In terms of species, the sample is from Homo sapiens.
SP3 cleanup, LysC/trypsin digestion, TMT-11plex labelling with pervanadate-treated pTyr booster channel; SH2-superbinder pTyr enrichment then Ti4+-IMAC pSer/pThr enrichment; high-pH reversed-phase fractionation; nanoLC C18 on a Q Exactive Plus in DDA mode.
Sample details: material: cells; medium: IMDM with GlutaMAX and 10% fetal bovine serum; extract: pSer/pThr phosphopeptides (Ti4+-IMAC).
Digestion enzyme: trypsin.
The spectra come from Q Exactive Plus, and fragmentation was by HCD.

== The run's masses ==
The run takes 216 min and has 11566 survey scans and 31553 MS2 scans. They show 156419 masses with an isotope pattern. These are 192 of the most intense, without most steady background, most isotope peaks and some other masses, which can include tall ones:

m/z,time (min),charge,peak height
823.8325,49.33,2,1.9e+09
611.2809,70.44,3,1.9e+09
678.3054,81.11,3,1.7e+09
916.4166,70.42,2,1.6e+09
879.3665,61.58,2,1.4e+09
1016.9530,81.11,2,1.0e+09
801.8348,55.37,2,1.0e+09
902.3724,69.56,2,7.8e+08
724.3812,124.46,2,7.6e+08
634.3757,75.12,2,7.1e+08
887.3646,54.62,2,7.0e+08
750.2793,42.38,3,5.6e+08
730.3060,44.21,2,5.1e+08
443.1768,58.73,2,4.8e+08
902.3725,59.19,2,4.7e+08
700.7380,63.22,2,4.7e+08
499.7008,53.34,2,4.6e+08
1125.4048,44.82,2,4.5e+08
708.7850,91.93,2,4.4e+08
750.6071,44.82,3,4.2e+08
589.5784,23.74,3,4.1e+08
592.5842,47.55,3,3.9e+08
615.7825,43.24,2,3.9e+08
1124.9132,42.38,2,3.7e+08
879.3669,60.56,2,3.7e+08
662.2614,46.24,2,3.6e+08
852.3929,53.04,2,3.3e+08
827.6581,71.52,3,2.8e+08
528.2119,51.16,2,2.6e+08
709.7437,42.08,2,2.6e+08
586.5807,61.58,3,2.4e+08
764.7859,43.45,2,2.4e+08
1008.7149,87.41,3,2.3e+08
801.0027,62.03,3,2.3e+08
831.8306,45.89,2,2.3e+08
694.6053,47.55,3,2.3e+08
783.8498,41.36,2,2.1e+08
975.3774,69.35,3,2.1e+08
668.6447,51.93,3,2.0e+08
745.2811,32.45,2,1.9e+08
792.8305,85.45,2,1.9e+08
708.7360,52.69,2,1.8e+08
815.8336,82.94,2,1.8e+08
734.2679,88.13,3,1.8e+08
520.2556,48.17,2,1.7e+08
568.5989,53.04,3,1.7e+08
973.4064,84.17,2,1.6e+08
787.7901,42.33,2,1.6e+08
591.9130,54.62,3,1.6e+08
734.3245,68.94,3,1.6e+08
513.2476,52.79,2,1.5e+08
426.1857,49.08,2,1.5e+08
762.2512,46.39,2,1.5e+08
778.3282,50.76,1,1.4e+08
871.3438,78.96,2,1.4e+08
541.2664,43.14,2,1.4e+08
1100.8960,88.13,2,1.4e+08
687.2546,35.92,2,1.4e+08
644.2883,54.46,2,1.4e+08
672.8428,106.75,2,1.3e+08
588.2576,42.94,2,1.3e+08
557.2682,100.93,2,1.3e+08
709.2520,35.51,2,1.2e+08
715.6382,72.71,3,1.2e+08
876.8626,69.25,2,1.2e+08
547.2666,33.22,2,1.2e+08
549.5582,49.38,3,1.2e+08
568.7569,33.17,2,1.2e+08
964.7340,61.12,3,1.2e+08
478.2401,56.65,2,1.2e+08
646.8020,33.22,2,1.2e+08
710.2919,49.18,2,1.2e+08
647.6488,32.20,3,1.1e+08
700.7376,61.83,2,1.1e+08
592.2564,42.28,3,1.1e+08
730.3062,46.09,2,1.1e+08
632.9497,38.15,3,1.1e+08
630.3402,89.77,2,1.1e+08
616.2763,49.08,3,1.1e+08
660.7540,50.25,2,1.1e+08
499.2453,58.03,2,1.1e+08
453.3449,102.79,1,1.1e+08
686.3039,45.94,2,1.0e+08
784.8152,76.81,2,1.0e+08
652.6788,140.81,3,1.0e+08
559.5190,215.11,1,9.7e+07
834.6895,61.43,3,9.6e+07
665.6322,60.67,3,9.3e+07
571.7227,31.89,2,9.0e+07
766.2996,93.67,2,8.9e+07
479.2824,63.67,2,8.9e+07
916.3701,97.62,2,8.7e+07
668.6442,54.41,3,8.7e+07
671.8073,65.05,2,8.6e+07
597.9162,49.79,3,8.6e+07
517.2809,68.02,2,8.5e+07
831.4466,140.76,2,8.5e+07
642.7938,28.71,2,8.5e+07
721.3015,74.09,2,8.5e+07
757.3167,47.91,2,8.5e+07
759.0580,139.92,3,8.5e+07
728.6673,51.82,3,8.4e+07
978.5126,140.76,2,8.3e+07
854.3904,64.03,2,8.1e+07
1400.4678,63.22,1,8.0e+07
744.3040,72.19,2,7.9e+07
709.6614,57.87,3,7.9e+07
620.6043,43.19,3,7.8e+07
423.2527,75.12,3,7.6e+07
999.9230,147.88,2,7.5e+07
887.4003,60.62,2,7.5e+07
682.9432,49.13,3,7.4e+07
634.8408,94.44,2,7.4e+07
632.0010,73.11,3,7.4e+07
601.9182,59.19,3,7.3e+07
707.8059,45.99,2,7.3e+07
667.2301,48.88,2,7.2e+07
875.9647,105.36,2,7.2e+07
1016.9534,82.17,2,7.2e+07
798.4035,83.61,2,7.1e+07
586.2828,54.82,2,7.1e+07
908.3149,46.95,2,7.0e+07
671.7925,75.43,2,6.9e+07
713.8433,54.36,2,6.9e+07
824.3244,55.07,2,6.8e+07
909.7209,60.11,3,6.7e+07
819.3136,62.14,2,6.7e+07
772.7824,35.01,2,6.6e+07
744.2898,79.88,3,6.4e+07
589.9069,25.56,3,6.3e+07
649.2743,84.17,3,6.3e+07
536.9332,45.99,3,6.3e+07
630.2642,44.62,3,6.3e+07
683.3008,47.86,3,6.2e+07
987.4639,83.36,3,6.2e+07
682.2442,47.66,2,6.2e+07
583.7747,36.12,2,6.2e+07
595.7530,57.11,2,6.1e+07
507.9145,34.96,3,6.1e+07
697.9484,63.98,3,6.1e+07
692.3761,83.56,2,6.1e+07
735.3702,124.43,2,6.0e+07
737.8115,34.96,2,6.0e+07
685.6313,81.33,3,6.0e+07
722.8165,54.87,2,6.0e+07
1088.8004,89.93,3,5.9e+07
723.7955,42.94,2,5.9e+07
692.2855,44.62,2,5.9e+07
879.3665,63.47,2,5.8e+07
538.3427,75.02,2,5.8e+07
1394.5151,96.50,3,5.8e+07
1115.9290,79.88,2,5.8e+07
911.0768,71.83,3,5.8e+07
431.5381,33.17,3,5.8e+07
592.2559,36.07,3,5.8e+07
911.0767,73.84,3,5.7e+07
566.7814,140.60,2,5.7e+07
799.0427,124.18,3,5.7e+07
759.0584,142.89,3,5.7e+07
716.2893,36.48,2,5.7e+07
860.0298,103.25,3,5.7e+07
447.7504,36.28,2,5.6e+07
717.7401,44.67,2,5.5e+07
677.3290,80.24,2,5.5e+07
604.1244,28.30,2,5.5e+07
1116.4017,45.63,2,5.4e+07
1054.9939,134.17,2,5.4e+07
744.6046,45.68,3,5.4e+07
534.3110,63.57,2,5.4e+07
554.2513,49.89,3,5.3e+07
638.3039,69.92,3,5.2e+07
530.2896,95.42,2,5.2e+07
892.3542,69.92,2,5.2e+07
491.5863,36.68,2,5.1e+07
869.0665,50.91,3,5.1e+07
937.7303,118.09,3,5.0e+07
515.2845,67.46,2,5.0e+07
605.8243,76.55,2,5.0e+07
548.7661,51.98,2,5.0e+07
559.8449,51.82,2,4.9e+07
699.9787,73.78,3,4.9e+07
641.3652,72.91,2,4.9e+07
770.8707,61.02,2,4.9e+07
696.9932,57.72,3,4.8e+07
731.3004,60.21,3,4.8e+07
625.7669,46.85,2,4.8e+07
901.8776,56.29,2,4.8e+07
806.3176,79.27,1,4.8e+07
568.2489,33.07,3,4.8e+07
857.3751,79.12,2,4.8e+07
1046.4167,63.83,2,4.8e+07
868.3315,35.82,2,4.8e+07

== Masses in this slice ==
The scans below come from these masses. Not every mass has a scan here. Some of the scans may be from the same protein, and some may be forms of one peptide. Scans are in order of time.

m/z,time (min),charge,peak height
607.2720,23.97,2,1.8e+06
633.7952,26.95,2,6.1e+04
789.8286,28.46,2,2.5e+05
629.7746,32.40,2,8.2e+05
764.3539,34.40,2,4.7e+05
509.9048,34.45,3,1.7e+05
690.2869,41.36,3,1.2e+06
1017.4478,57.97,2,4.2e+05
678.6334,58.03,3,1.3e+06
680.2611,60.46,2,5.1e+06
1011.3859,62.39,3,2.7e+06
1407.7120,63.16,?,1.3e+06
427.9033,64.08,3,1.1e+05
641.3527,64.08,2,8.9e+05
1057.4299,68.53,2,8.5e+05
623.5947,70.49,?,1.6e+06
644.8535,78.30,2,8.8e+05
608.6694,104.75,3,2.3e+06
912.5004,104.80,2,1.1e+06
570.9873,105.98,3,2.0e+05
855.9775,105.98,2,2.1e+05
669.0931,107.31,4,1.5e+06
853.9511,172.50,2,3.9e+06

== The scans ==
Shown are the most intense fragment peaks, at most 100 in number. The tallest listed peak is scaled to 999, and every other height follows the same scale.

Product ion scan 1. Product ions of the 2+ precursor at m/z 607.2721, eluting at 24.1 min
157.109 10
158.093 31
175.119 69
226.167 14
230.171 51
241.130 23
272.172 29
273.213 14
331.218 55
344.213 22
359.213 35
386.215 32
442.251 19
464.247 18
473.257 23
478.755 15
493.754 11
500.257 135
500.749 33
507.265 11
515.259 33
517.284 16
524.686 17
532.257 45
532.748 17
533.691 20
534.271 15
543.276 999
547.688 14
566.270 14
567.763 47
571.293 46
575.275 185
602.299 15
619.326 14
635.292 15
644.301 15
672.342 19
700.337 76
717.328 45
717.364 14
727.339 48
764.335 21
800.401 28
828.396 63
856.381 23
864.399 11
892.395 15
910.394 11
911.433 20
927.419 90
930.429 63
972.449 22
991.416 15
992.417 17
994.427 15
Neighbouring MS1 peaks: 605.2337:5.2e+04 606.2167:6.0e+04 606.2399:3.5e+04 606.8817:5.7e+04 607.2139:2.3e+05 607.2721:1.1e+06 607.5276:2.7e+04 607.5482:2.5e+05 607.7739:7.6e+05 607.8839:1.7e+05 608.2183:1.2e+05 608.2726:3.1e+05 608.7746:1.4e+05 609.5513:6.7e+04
Assignments:
- 175.119: y1 +R
- 359.213: b1 +(+229.16)-E
- 635.292: b3 +M(+15.99)E
- 764.335: b4 +E
- 892.395: b5 +Q
- 157.109: y1-18
- 158.093: y1-17
- 386.215: y3-64
- 515.259: y4-64
- 644.301: y5-64
- 442.251: b2-64
- 571.293: b3-64
- 700.337: b4-64
- 828.396: b5-64
- 331.218: a1
- 864.399: a5
- 575.275: parent-64^2
- 230.171: tag ion
Top hit: (+229.16)-EM(+15.99)EEQM(+15.99)R (fairly confident, 90%)
Source protein: Splicing factor, proline- and glutamine-rich (SFPQ, P23246)

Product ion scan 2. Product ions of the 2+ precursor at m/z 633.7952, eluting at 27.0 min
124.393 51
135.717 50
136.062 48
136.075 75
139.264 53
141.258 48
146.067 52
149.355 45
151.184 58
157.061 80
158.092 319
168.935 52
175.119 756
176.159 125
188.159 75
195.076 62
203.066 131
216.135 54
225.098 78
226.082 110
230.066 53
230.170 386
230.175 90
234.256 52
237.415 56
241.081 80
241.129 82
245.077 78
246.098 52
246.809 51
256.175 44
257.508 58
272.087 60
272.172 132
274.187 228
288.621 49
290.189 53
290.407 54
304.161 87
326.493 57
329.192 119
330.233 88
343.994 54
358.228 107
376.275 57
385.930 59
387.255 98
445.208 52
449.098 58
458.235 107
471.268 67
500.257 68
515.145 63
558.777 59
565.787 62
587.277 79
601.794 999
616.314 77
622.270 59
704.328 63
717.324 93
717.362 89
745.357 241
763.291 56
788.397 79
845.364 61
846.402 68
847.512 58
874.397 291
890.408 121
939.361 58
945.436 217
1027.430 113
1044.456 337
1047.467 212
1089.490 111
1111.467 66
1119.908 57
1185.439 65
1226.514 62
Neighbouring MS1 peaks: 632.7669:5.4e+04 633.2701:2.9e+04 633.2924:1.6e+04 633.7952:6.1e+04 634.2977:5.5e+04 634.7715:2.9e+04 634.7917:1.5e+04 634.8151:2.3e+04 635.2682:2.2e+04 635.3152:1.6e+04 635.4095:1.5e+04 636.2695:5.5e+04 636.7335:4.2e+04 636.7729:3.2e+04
Assignments:
- 175.119: y1 +R
- 358.228: b1 +(+229.16)-Q
- 616.314: b3 +EE
- 745.357: b4 +E
- 874.397: b5 +E
- 945.436: b6 +A
- 158.092: y1-17
- 329.192: y3-64
- 458.235: y4-64
- 587.277: y5-64
- 763.291: y6-17
- 845.364: y7-64
- 330.233: a1
- 717.362: a4
- 846.402: a5
- 601.794: parent-64^2
- 230.170: tag ion
Top hit: (+229.16)-QEEEEAM(+15.99)R (fairly confident, 85%)
Source protein: YTH domain-containing family protein 3 (YTHDF3, Q7Z739)

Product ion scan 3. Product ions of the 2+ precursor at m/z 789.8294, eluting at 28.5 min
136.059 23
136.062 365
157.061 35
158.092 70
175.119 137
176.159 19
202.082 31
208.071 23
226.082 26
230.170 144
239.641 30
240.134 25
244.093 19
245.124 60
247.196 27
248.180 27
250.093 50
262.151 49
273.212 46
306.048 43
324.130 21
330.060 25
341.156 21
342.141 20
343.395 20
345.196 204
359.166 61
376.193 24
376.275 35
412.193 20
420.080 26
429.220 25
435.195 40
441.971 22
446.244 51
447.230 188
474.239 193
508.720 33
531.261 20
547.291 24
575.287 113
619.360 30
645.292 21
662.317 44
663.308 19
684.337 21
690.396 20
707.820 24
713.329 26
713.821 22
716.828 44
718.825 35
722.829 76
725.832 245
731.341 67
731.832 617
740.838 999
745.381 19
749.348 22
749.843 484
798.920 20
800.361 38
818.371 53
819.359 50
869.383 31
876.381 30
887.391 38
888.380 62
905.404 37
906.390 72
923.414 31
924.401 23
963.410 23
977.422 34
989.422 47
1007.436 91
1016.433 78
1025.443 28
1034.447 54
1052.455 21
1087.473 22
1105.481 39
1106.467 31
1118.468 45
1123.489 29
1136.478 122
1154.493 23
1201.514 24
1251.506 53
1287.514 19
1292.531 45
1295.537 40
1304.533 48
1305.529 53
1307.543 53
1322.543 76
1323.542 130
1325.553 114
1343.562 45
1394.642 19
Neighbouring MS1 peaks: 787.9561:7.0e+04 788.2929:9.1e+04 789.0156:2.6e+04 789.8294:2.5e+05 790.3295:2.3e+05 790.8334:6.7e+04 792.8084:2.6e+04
Assignments:
- 175.119: y1 +R
- 262.151: y2 +S
- 376.193: y3 +N
- 447.230: y4 +A
- 663.308: y6 +SE
- 345.196: b1 +(+229.16)-D
- 474.239: b2 +E
- 575.287: b3 +T
- 662.317: b4 +S
- 749.348: b5 +S
- 158.092: y1-17
- 245.124: y2-17
- 359.166: y3-17
- 429.220: y4-18
- 645.292: y6-18
- 819.359: y8-98
- 906.390: y9-98
- 1007.436: y10-98
- 1136.478: y11-98
- 731.341: b5-18
- 818.371: b6-98
- 905.404: b7-98
- 1034.447: b8-98
- 1105.481: b9-98
- 446.244: a2
- 547.291: a3
- 740.838: parent-98^2
- 202.082: int(NS)
- 230.170: tag ion
Top hit: (+229.16)-DETSSS(+79.97)SEANSR (leaning, 75%); or (+229.16)-DETSSSS(+79.97)EANSR (doubtful, 15%); or (+229.16)-DETSS(+79.97)SSEANSR (doubtful, 5%)
The fragments leave the site open.
Source protein: Histone-lysine N-methyltransferase EZH2 (EZH2, Q15910)

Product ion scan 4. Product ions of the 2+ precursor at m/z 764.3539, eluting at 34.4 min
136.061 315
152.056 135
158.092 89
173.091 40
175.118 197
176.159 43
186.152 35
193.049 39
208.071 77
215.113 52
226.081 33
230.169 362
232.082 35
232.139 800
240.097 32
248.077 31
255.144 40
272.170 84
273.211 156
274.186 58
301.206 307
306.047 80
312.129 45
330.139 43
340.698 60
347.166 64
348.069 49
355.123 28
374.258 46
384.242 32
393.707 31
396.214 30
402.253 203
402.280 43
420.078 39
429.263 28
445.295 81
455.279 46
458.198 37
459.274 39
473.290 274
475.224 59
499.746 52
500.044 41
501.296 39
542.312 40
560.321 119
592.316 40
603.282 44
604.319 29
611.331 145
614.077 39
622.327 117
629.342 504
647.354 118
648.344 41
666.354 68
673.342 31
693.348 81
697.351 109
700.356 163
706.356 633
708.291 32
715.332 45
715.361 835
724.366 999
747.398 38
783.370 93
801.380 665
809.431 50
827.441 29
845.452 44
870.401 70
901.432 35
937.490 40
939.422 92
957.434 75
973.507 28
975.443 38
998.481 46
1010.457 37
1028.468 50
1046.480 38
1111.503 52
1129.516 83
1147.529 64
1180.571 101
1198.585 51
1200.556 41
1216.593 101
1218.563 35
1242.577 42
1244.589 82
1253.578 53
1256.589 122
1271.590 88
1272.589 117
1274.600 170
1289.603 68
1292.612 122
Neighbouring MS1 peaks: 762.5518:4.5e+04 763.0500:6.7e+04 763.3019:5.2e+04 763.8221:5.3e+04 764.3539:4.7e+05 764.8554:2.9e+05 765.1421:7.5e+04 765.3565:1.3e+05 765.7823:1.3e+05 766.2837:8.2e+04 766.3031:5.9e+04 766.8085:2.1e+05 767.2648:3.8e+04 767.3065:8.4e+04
Assignments:
- 175.118: y1 +R
- 232.139: y2 +G
- 347.166: y3 +D
- 475.224: y4 +Q
- 603.282: y5 +Q
- 801.380: y7 +PT
- 301.206: b1 +(+229.16)-A
- 402.253: b2 +T
- 473.290: b3 +A
- 560.321: b4 +S
- 158.092: y1-17
- 215.113: y2-17
- 330.139: y3-17
- 458.198: y4-17
- 783.370: y7-18
- 870.401: y8-98
- 957.434: y9-98
- 1028.468: y10-98
- 1129.516: y11-98
- 384.242: b2-18
- 455.279: b3-18
- 542.312: b4-18
- 629.342: b5-98
- 827.441: b7-98
- 1198.585: b10-98
- 273.211: a1
- 374.258: a2
- 445.295: a3
- 715.361: parent-98^2
- 173.091: int(TA)
- 230.169: tag ion
Top hit: (+229.16)-ATASS(+79.97)PTQQDGR (confident, 98%)
Source protein: Centrosome-associated protein CEP250 (CEP250, Q9BV73)

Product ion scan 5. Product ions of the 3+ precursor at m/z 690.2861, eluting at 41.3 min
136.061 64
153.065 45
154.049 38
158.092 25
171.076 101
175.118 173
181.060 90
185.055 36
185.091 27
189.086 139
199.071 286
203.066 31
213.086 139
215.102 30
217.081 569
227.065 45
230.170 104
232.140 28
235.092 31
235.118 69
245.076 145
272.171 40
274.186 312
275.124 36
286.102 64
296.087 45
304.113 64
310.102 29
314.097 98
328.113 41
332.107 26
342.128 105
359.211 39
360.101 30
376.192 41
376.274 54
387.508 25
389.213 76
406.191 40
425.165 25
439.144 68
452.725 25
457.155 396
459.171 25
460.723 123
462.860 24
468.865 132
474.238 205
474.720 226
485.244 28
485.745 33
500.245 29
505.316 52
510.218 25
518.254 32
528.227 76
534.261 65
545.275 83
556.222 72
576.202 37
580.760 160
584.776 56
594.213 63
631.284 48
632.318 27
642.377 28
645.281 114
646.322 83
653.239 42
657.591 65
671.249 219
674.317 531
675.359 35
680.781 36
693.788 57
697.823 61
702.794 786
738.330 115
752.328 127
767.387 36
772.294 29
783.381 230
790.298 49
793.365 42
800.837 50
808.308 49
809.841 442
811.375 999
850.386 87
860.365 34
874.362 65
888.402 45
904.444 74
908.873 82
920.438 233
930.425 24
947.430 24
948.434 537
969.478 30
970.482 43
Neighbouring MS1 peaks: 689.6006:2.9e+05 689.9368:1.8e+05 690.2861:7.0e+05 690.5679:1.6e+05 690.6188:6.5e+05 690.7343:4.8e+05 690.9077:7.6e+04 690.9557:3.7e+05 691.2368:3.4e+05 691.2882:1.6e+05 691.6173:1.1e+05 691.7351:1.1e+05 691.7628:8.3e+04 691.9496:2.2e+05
Assignments:
- 235.092: y2 +ES
- 359.211: b1 +(+229.16)-E
- 474.238: b2 +D
- 545.275: b3 +A
- 674.317: b4 +E
- 811.375: b5 +H
- 406.191: b5^2
- 948.434: b6 +H
- 474.720: b6^2
- 580.760: b8^2 +PD
- 645.281: b9^2 +E
- 702.794: b10^2 +D
- 752.328: b11^2 +V
- 809.841: b12^2 +D
- 874.362: b13^2 +E
- 217.081: y2-18
- 304.113: y3-18
- 793.365: b5-18
- 930.425: b6-18
- 693.788: b10-18^2
- 800.837: b12-18^2
- 908.873: b14-18^2
- 646.322: a4
- 783.381: a5
- 920.438: a6
- 185.091: int(PD-28)
- 213.086: int(PD)
- 215.102: int(DV)
- 227.065: int(DE-18)
- 235.118: int(HP)
- 245.076: int(DE)
- 275.124: int(HH)
- 314.097: int(DES-18)
- 332.107: int(DES)
- 342.128: int(PDE)
- 360.101: int(DED)
- 457.155: int(PDED)
- 459.171: int(DEDV)
- 556.222: int(PDEDV)
- 671.249: int(PDEDVD)
- 230.170: tag ion
Top hit: (+229.16)-EDAEHHPDEDVDESES (confident, 99%)
Source protein: Crooked neck-like protein 1 (CRNKL1, Q9BZJ0)

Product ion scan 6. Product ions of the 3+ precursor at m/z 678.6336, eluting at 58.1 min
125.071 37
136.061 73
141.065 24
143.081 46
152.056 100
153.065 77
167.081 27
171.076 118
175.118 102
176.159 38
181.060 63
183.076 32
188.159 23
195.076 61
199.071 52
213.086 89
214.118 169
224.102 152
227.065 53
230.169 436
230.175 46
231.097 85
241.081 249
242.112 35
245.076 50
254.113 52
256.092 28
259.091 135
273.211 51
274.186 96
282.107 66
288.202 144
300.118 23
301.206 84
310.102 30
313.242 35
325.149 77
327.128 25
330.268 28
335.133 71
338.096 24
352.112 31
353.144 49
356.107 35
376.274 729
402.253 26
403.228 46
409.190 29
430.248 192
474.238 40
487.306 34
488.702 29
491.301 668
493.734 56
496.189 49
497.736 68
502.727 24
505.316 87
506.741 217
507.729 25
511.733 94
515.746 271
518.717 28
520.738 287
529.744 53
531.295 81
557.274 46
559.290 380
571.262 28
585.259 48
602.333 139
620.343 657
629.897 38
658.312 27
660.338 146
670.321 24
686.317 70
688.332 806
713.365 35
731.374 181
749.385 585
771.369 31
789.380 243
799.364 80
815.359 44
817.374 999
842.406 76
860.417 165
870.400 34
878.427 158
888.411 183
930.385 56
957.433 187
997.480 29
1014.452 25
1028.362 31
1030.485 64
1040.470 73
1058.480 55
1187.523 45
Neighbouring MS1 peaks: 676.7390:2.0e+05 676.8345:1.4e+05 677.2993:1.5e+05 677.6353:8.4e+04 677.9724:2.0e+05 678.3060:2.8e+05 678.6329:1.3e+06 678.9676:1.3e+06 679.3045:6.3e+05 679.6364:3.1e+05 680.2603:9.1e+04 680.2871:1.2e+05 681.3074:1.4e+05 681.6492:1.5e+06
Assignments:
- 376.274: y1 +K(+229.16)
- 491.301: y2 +D
- 620.343: y3 +E
- 749.385: y4 +E
- 878.427: y5 +E
- 301.206: b1 +(+229.16)-A
- 430.248: b2 +E
- 559.290: b3 +E
- 688.332: b4 +E
- 817.374: b5 +E
- 888.411: b6 +A
- 602.333: y3-18
- 731.374: y4-18
- 860.417: y5-18
- 670.321: b4-18
- 799.364: b5-18
- 870.400: b6-18
- 957.433: b7-98
- 1058.480: b8-98
- 1187.523: b9-98
- 273.211: a1
- 402.253: a2
- 531.295: a3
- 660.338: a4
- 789.380: a5
- 213.086: int(TE-18)
- 227.065: int(ED-18)
- 231.097: int(TE)
- 241.081: int(EE-18)
- 245.076: int(ED)
- 259.091: int(EE)
- 230.169: tag ion
Top hit: (+229.16)-AEEEEAS(+79.97)TEEEDK(+229.16) (fairly confident, 95%); or (+229.16)-AEEEEAST(+79.97)EEEDK(+229.16) (doubtful, 5%)
The fragments leave the site open.
Source protein: Protein scribble homolog (SCRIB, Q14160)

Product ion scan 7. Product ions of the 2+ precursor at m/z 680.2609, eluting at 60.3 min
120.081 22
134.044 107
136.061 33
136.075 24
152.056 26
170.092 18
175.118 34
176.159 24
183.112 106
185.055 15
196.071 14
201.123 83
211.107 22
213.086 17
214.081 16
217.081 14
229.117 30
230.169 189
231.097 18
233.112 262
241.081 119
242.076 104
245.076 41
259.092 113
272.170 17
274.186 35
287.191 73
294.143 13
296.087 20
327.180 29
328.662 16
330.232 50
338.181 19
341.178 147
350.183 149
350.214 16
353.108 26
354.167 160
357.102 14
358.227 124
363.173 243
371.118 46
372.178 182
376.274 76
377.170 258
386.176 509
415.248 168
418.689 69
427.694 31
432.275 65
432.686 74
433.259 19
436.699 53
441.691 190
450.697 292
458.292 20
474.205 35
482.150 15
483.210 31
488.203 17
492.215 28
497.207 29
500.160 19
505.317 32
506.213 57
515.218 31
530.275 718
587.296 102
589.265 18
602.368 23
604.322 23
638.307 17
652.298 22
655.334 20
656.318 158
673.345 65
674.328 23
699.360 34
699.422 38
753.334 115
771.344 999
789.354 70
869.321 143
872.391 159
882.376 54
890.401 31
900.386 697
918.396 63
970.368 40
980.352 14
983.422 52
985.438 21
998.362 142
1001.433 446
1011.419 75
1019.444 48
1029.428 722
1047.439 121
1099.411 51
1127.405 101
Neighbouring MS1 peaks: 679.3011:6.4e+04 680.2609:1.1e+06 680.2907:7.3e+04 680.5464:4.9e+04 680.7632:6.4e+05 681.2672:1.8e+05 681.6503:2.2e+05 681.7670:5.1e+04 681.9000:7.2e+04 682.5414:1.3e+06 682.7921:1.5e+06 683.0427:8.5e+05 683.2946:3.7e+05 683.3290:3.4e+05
Assignments:
- 134.044: y1 +D
- 233.112: y2 +V
- 287.191: b1 +(+229.16)-G
- 358.227: b2 +A
- 415.248: b3 +G
- 530.275: b4 +D
- 587.296: b5 +G
- 869.321: b7 +S(+79.97)D
- 998.362: b8 +E
- 1127.405: b9 +E
- 656.318: b6-98
- 771.344: b7-98
- 900.386: b8-98
- 980.352: b8-18
- 1029.428: b9-98
- 330.232: a2
- 970.368: a8
- 1099.411: a9
- 201.123: int(EV-28)
- 211.107: int(EV-18)
- 217.081: int(DE-28)
- 229.117: int(EV)
- 231.097: int(EE-28)
- 241.081: int(EE-18)
- 245.076: int(DE)
- 259.092: int(EE)
- 230.169: tag ion
Top hit: (+229.16)-GAGDGS(+79.97)DEEVD (confident, 99%)
Source protein: Myosin-9 (MYH9, P35579)

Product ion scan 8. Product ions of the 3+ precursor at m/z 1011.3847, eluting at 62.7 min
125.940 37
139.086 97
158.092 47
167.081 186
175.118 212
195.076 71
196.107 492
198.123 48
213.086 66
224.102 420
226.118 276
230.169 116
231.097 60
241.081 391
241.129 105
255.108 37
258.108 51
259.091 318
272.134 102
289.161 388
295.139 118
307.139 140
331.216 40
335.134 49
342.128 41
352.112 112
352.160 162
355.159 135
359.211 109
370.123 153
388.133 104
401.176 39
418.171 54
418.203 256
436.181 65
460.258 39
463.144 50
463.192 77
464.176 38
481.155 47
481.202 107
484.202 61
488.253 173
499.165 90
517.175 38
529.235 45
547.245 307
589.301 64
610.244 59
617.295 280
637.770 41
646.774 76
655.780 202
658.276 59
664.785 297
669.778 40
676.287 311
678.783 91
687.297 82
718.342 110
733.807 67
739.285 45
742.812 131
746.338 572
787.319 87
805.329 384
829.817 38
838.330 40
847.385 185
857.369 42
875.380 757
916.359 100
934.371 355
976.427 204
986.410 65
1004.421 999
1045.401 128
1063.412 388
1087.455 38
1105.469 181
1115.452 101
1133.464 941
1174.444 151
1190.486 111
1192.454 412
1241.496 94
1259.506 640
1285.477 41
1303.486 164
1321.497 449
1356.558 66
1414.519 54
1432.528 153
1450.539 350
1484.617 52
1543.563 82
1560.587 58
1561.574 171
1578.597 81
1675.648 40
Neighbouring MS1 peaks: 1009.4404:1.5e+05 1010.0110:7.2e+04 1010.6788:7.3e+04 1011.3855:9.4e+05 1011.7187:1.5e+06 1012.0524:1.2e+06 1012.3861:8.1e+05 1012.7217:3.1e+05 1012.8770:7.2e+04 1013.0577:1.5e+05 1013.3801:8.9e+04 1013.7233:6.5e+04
Assignments:
- 175.118: y1 +R
- 289.161: y2 +N
- 418.203: y3 +E
- 547.245: y4 +E
- 676.287: y5 +E
- 805.329: y6 +E
- 934.371: y7 +E
- 1063.412: y8 +E
- 1192.454: y9 +E
- 1321.497: y10 +E
- 1450.539: y11 +E
- 1578.597: y12 +Q
- 1675.648: y13 +P
- 838.330: y13^2
- 359.211: b1 +(+229.16)-E
- 488.253: b2 +E
- 617.295: b3 +E
- 746.338: b4 +E
- 875.380: b5 +E
- 1004.421: b6 +E
- 1133.464: b7 +E
- 1190.486: b8 +G
- 158.092: y1-17
- 272.134: y2-17
- 401.176: y3-17
- 529.235: y4-18
- 658.276: y5-18
- 787.319: y6-18
- 916.359: y7-18
- 1045.401: y8-18
- 1174.444: y9-18
- 1303.486: y10-18
- 1432.528: y11-18
- 1560.587: y12-18
- 1561.574: y12-17
- 829.817: y13-17^2
- 857.369: b5-18
- 986.410: b6-18
- 1115.452: b7-18
- 1259.506: b9-98
- 1356.558: b10-98
- 1484.617: b11-98
- 331.216: a1
- 460.258: a2
- 589.301: a3
- 718.342: a4
- 847.385: a5
- 976.427: a6
- 1105.469: a7
- 198.123: int(PQ-28)
- 226.118: int(PQ)
- 231.097: int(EE-28)
- 241.081: int(EE-18)
- 258.108: int(QE)
- 259.091: int(EE)
- 355.159: int(PQE)
- 370.123: int(EEE-18)
- 388.133: int(EEE)
- 484.202: int(PQEE)
- 517.175: int(EEEE)
- 230.169: tag ion
Top hit: (+229.16)-EEEEEEEGS(+79.97)PQEEEEEEEEENR (confident, 99%)
Source protein: Protein scribble homolog (SCRIB, Q14160)

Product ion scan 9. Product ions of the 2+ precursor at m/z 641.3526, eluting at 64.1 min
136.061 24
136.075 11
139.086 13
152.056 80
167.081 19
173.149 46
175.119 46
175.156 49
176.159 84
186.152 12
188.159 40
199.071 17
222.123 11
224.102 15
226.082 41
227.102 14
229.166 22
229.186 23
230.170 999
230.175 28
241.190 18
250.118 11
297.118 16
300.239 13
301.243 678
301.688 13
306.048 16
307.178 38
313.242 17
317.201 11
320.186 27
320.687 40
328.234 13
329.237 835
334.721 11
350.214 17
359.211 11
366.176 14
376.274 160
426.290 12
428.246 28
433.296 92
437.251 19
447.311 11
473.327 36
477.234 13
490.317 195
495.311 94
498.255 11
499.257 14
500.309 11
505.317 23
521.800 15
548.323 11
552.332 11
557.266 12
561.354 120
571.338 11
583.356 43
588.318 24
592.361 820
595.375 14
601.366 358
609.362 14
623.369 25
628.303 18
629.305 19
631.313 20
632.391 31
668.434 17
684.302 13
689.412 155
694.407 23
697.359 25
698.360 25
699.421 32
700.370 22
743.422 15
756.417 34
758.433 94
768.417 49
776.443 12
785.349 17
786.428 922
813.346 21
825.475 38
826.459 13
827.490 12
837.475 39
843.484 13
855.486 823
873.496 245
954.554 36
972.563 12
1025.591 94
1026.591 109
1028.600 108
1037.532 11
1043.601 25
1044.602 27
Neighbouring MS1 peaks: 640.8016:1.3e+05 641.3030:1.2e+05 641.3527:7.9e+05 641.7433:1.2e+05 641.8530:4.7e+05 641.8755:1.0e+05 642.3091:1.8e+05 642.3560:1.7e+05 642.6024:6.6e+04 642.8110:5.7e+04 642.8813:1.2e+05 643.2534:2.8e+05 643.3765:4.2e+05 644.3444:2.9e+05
Assignments:
- 376.274: y1 +K(+229.16)
- 433.296: y2 +G
- 490.317: y3 +G
- 561.354: y4 +A
- 632.391: y5 +A
- 689.412: y6 +G
- 477.234: y8^2 +PS(+79.97)
- 329.237: b1 +(+229.16)-V
- 426.290: b2 +P
- 758.433: y7-98
- 855.486: y8-98
- 428.246: y8-98^2
- 495.311: b3-98
- 552.332: b4-98
- 623.369: b5-98
- 694.407: b6-98
- 301.243: a1
- 592.361: parent-98^2
- 230.170: tag ion
Top hit: (+229.16)-VPS(+79.97)GAAGGK(+229.16) (confident, 99%)
Source protein: Protein scribble homolog (SCRIB, Q14160)

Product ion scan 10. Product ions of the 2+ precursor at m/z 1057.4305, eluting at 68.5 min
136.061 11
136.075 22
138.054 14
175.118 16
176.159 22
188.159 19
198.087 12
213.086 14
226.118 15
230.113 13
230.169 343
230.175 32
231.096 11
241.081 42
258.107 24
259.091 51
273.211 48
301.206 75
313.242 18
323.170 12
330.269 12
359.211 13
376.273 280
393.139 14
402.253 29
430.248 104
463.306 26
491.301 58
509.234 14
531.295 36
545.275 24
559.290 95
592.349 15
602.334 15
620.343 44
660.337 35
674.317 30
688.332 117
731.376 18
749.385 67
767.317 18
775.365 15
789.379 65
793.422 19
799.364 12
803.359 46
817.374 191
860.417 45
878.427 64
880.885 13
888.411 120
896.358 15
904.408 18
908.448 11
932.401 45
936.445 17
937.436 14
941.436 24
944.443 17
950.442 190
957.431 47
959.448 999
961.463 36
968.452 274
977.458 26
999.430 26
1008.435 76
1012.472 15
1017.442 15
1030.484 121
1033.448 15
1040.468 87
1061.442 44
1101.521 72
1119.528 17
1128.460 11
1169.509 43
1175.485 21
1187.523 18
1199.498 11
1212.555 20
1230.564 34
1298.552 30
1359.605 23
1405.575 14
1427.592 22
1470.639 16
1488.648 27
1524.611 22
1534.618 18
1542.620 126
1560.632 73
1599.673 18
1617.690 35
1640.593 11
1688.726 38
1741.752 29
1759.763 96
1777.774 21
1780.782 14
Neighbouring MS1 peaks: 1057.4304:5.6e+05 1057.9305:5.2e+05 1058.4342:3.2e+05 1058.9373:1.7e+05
Relative to scan 6, the neutral mass is about 79.97 Da heavier. Shared peaks include scan 6's b4, b5, b6, y1, y2, y3, y4 and y5.
Assignments:
- 376.273: y1 +K(+229.16)
- 491.301: y2 +D
- 620.343: y3 +E
- 749.385: y4 +E
- 878.427: y5 +E
- 301.206: b1 +(+229.16)-A
- 430.248: b2 +E
- 559.290: b3 +E
- 688.332: b4 +E
- 817.374: b5 +E
- 888.411: b6 +A
- 602.334: y3-18
- 731.376: y4-18
- 860.417: y5-18
- 961.463: y6-98
- 1128.460: y7-98
- 1199.498: y8-98
- 799.364: b5-18
- 957.431: b7-98
- 1640.593: b12-98
- 273.211: a1
- 402.253: a2
- 531.295: a3
- 660.337: a4
- 789.379: a5
- 1008.435: parent-98^2
- 230.169: tag ion
Top hit: (+229.16)-AEEEEAS(+79.97)T(+79.97)EEEDK(+229.16) (confident, 99%)
Source protein: Protein scribble homolog (SCRIB, Q14160)

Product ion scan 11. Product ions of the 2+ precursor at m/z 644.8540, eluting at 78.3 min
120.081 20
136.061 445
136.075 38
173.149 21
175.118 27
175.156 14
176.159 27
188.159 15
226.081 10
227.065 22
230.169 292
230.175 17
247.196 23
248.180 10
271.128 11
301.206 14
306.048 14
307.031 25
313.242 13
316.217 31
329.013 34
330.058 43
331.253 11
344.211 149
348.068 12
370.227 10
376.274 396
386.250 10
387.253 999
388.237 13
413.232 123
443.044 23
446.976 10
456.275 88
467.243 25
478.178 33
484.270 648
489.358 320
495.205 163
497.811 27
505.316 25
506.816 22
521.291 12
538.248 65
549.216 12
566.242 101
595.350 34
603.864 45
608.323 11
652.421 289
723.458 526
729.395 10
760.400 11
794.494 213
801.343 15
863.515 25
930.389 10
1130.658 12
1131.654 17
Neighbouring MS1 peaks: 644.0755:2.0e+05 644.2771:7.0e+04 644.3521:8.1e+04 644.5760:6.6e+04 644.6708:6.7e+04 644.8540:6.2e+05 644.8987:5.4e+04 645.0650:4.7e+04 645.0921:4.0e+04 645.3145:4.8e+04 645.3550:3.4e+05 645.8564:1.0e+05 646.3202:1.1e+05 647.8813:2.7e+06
Assignments:
- 376.274: y1 +K(+229.16)
- 489.358: y2 +L
- 652.421: y3 +Y
- 723.458: y4 +A
- 794.494: y5 +A
- 344.211: b1 +(+229.16)-N
- 495.205: b2 +C(+47.98)
- 566.242: b3 +A
- 478.178: b2-17
- 549.216: b3-17
- 316.217: a1
- 538.248: a3
- 136.075: immonium Y
- 230.169: tag ion
Top hit: (+229.16)-NC(+47.98)AAYLK(+229.16) (fairly confident, 90%)
Source protein: Myosin-9 (MYH9, P35579) (or a close relative)

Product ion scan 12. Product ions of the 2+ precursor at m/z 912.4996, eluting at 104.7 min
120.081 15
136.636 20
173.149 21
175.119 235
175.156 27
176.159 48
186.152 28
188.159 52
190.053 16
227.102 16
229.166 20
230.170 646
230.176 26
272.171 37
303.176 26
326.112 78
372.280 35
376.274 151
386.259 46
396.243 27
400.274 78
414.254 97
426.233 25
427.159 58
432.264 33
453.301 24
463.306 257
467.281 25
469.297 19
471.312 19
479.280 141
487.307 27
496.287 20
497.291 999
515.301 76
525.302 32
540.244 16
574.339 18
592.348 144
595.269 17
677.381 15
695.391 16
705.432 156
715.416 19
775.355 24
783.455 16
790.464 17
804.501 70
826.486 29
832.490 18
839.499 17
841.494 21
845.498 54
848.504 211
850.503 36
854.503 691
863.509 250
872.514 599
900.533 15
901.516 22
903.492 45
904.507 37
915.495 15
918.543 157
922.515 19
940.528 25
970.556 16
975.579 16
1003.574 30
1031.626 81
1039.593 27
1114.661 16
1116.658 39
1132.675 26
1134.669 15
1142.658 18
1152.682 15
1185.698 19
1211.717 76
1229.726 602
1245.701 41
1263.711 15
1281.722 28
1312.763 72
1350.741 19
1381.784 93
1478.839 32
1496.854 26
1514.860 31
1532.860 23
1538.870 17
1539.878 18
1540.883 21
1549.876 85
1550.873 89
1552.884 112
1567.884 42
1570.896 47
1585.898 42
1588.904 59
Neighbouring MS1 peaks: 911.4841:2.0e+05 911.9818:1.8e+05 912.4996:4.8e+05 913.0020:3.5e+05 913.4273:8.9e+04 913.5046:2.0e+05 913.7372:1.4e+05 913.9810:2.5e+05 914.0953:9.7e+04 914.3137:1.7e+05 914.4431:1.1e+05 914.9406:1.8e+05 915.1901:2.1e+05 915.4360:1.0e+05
Assignments:
- 376.274: y1 +K(+229.16)
- 463.306: y2 +S
- 592.348: y3 +E
- 705.432: y4 +L
- 804.501: y5 +V
- 918.543: y6 +N
- 1031.626: y7 +I
- 1132.675: y8 +T
- 1229.726: y9 +P
- 414.254: b2 +(+229.16)-PS
- 595.269: b3 +T(+79.97)
- 574.339: y3-18
- 900.533: y6-18
- 901.516: y6-17
- 1114.661: y8-18
- 1211.717: y9-18
- 1312.763: y10-98
- 396.243: b2-18
- 497.291: b3-98
- 695.391: b5-98
- 775.355: b5-18
- 922.515: b7-98
- 1134.669: b9-98
- 1263.711: b10-98
- 1350.741: b11-98
- 386.259: a2
- 863.509: parent-98^2
- 903.492: parent-18^2
- 426.233: int(PTIN)
- 525.302: int(PTINV)
- 230.170: tag ion
Top hit: (+229.16)-PST(+79.97)PTINVLESK(+229.16) (confident, 98%)
Source protein: Histone-lysine N-methyltransferase EZH2 (EZH2, Q15910)

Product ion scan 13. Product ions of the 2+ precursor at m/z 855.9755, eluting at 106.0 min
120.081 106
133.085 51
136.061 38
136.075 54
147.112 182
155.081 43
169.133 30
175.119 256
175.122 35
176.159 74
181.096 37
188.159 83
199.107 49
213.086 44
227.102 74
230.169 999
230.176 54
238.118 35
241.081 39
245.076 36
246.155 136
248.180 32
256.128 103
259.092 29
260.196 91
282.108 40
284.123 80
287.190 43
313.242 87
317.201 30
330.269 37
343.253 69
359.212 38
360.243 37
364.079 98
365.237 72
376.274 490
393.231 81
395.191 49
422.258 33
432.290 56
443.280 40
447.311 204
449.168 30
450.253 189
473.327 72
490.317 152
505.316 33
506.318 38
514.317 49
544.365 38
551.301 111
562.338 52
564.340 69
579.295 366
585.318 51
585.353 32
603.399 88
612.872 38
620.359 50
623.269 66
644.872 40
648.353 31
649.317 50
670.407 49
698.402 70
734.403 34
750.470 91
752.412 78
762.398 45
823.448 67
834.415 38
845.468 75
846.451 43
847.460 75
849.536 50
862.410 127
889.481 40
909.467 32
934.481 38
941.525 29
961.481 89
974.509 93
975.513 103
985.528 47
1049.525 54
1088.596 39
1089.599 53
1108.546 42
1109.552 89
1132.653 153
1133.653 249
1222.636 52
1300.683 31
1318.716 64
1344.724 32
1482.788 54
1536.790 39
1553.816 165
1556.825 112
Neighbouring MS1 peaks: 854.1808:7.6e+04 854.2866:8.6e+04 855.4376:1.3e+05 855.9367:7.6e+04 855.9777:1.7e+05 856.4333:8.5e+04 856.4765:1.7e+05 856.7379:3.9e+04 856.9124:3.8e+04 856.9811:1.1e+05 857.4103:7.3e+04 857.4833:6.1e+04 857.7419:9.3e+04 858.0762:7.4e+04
Assignments:
- 376.274: y1 +K(+229.16)
- 490.317: y2 +N
- 603.399: y3 +I
- 750.470: y4 +F
- 849.536: y5 +V
- 1132.653: y8 +PGE
- 1318.716: y10 +GE
- 393.231: b1 +(+229.16)-Y
- 450.253: b2 +G
- 579.295: b3 +E
- 862.410: b6 +PGE
- 961.481: b7 +V
- 1108.546: b8 +F
- 365.237: a1
- 422.258: a2
- 551.301: a3
- 834.415: a6
- 847.460: parent-17^2
- 284.123: int(GEP)
- 120.081: immonium F
- 136.075: immonium Y
- 230.169: tag ion
Top hit: (+229.16)-YGEPGEVFINK(+229.16) (confident, 99%)
Source protein: Splicing factor, proline- and glutamine-rich (SFPQ, P23246)

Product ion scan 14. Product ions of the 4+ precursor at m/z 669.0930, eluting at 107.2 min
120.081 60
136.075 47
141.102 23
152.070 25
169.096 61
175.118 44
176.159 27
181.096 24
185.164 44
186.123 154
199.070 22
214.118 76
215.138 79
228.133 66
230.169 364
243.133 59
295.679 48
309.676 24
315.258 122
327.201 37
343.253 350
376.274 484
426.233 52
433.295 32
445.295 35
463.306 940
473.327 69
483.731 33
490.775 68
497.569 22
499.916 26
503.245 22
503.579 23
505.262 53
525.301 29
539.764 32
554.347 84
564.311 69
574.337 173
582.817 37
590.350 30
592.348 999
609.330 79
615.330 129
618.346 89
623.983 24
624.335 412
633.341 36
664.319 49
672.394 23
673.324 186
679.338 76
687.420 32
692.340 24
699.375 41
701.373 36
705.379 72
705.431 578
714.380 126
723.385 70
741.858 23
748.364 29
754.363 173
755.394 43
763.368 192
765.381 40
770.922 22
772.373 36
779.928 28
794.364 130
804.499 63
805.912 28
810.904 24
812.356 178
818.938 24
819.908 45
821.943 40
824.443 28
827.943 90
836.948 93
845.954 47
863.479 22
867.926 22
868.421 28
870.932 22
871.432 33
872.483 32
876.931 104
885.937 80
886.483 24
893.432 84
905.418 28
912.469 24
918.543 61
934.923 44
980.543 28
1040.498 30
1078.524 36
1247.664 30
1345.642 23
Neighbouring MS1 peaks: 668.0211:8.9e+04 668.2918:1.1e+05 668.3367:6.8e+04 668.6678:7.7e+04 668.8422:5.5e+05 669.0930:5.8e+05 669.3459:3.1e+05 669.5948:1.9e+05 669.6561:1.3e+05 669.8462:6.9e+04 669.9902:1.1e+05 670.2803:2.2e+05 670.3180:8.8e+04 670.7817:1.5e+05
Assignments:
- 376.274: y1 +K(+229.16)
- 463.306: y2 +S
- 592.348: y3 +E
- 705.431: y4 +L
- 804.499: y5 +V
- 918.543: y6 +N
- 343.253: b1 +(+229.16)-L
- 554.347: b3 +PN
- 1078.524: b7
- 539.764: b7^2
- 934.923: b14^2
- 445.295: y2-18
- 574.337: y3-18
- 687.420: y4-18
- 824.443: b6-98
- 980.543: b7-98
- 490.775: b7-98^2
- 582.817: b9-98^2
- 1345.642: b10-98
- 673.324: b10-98^2
- 772.373: b12-98^2
- 812.356: b12-18^2
- 885.937: b14-98^2
- 315.258: a1
- 186.123: int(NV-28)
- 214.118: int(NV)
- 215.138: int(TI)
- 228.133: int(IN)
- 243.133: int(LE)
- 327.201: int(INV)
- 426.233: int(PTIN)
- 525.301: int(PTINV)
- 230.169: tag ion
Top hit: (+229.16)-LPNNS(+79.97)SRPST(+79.97)PTINVLESK(+229.16) with an M+1 precursor (leaning, 65%); or (+229.16)-LPNNSS(+79.97)RPST(+79.97)PTINVLESK(+229.16) with an M+1 precursor (doubtful, 20%); or (+229.16)-LPNNS(+79.97)SRPS(+79.97)TPTINVLESK(+229.16) with an M+1 precursor (doubtful, 5%)
The fragments leave the site open.
Source protein: Histone-lysine N-methyltransferase EZH2 (EZH2, Q15910)

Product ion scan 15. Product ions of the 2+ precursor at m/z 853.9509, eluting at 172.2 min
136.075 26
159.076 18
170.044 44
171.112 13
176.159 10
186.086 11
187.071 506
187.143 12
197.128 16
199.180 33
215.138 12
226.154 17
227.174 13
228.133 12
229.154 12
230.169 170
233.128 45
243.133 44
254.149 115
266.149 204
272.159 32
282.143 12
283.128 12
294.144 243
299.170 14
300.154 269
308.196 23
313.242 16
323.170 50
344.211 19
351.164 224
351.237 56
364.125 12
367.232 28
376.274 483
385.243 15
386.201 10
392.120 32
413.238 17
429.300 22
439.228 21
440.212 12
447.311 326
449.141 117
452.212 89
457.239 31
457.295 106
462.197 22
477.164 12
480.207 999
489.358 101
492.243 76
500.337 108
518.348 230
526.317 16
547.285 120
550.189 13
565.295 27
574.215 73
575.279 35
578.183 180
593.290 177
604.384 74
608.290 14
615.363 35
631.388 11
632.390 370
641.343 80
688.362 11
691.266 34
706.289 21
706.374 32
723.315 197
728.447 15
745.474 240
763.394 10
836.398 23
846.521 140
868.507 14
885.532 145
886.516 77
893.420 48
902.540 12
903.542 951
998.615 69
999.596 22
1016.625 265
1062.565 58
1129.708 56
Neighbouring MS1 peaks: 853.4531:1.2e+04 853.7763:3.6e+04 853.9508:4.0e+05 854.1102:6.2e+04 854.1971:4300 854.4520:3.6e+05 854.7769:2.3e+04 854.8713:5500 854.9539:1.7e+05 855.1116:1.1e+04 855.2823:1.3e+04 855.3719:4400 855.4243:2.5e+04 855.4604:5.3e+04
Assignments:
- 376.274: y1 +K(+229.16)
- 489.358: y2 +L
- 846.521: y5 +IPM(+15.99)
- 903.542: y6 +G
- 1016.625: y7 +L
- 691.266: b3 +(+229.16)-S(+79.97)LT(+79.97)
- 886.516: y6-17
- 999.596: y7-17
- 492.243: b2-18
- 593.290: b3-98
- 706.374: b4-98
- 763.394: b5-98
- 230.169: tag ion
Top hit: (+229.16)-S(+79.97)LT(+79.97)LGIPM(+15.99)LK(+229.16) (tentative, 55%); or (+229.16)-S(+79.97)T(+79.97)LLGIPM(+15.99)LK(+229.16) (tentative, 45%)
Two adjacent residues could be the other way round.
Source protein: Sodium/bile acid cotransporter 7 (SLC10A7, Q0GE19), if the peptide is right

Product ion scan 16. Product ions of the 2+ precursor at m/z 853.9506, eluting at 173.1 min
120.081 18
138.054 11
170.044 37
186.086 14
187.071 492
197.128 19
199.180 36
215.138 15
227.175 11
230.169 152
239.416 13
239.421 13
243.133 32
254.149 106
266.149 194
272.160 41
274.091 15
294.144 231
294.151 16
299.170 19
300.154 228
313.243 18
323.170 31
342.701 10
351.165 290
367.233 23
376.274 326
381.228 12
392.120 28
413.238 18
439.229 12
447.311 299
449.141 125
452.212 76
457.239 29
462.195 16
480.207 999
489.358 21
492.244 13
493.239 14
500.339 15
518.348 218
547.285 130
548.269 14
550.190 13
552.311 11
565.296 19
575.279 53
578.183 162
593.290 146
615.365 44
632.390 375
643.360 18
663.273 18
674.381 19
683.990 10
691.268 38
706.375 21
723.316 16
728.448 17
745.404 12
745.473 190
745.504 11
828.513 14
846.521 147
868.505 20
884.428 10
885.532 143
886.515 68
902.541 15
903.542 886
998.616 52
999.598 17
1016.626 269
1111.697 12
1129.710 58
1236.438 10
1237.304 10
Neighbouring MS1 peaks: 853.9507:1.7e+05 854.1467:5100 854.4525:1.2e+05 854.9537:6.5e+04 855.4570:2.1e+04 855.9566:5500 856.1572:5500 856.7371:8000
Assignments:
- 376.274: y1 +K(+229.16)
- 489.358: y2 +L
- 846.521: y5 +IPM(+15.99)
- 903.542: y6 +G
- 1016.626: y7 +L
- 1129.710: y8 +L
- 578.183: b2 +(+229.16)-S(+79.97)T(+79.97)
- 691.268: b3 +L
- 886.515: y6-17
- 999.598: y7-17
- 480.207: b2-98
- 593.290: b3-98
- 706.375: b4-98
- 550.190: a2
- 663.273: a3
- 199.180: int(LL-28)
- 227.175: int(LL)
- 230.169: tag ion
Top hit: (+229.16)-S(+79.97)T(+79.97)LLGIPM(+15.99)LK(+229.16) (tentative, 60%); or (+229.16)-S(+79.97)LT(+79.97)LGIPM(+15.99)LK(+229.16) (doubtful, 10%)
Two adjacent residues could be the other way round.

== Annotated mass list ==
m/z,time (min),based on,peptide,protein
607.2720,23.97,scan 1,(+229.16)-EM(+15.99)EEQM(+15.99)R,SFPQ
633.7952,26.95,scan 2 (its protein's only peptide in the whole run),(+229.16)-QEEEEAM(+15.99)R,YTHDF3 (rests on one peptide)
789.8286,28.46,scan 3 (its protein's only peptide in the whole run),(+229.16)-DETSSS(+79.97)SEANSR (site uncertain),EZH2 (rests on one peptide)
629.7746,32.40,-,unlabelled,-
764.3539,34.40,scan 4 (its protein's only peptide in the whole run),(+229.16)-ATASS(+79.97)PTQQDGR,CEP250 (rests on one peptide)
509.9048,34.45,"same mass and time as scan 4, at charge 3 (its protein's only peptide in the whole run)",(+229.16)-ATASS(+79.97)PTQQDGR,CEP250 (rests on one peptide)
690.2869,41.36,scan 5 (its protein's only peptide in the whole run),(+229.16)-EDAEHHPDEDVDESES,CRNKL1 (rests on one peptide)
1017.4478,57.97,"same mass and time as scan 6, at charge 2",(+229.16)-AEEEEAS(+79.97)TEEEDK(+229.16) (site uncertain),SCRIB
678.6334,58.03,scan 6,(+229.16)-AEEEEAS(+79.97)TEEEDK(+229.16) (site uncertain),SCRIB
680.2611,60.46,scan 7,(+229.16)-GAGDGS(+79.97)DEEVD,MYH9
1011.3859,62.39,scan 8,(+229.16)-EEEEEEEGS(+79.97)PQEEEEEEEEENR,SCRIB
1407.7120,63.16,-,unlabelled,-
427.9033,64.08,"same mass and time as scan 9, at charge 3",(+229.16)-VPS(+79.97)GAAGGK(+229.16),SCRIB
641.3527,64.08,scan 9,(+229.16)-VPS(+79.97)GAAGGK(+229.16),SCRIB
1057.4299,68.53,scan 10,(+229.16)-AEEEEAS(+79.97)T(+79.97)EEEDK(+229.16),SCRIB
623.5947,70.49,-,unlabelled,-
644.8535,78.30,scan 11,(+229.16)-NC(+47.98)AAYLK(+229.16),MYH9 (or a close relative)
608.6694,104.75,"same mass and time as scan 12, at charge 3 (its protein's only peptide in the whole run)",(+229.16)-PST(+79.97)PTINVLESK(+229.16),EZH2 (rests on one peptide)
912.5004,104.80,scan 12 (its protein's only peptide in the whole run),(+229.16)-PST(+79.97)PTINVLESK(+229.16),EZH2 (rests on one peptide)
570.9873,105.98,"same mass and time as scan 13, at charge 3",(+229.16)-YGEPGEVFINK(+229.16),SFPQ
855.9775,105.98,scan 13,(+229.16)-YGEPGEVFINK(+229.16),SFPQ
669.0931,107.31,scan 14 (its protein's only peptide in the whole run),(+229.16)-LPNNS(+79.97)SRPST(+79.97)PTINVLESK(+229.16) with an M+1 precursor (site uncertain),EZH2 (rests on one peptide)
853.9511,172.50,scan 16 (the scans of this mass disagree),(+229.16)-S(+79.97)T(+79.97)LLGIPM(+15.99)LK(+229.16) (uncertain),-

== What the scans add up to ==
- Scans 1 and 13: 2 peptides of Splicing factor, proline- and glutamine-rich (SFPQ, P23246). These scans cover residues 320-330 and 584-590 of its 707 residues.
- Scans 3, 12 and 14: 3 peptides of Histone-lysine N-methyltransferase EZH2 (EZH2, Q15910). These scans cover residues 358-376 and 402-413 of its 746 residues.
- Scans 6, 8, 9 and 10: 3 peptides of Protein scribble homolog (SCRIB, Q14160). These scans cover residues 660-694 and 1283-1291 of its 1655 residues.
- Scans 7 and 11: 2 peptides of Myosin-9 (MYH9, P35579). These scans cover residues 815-821 and 1938-1948 of its 1960 residues. 1 of the peptides could also come from a close relative.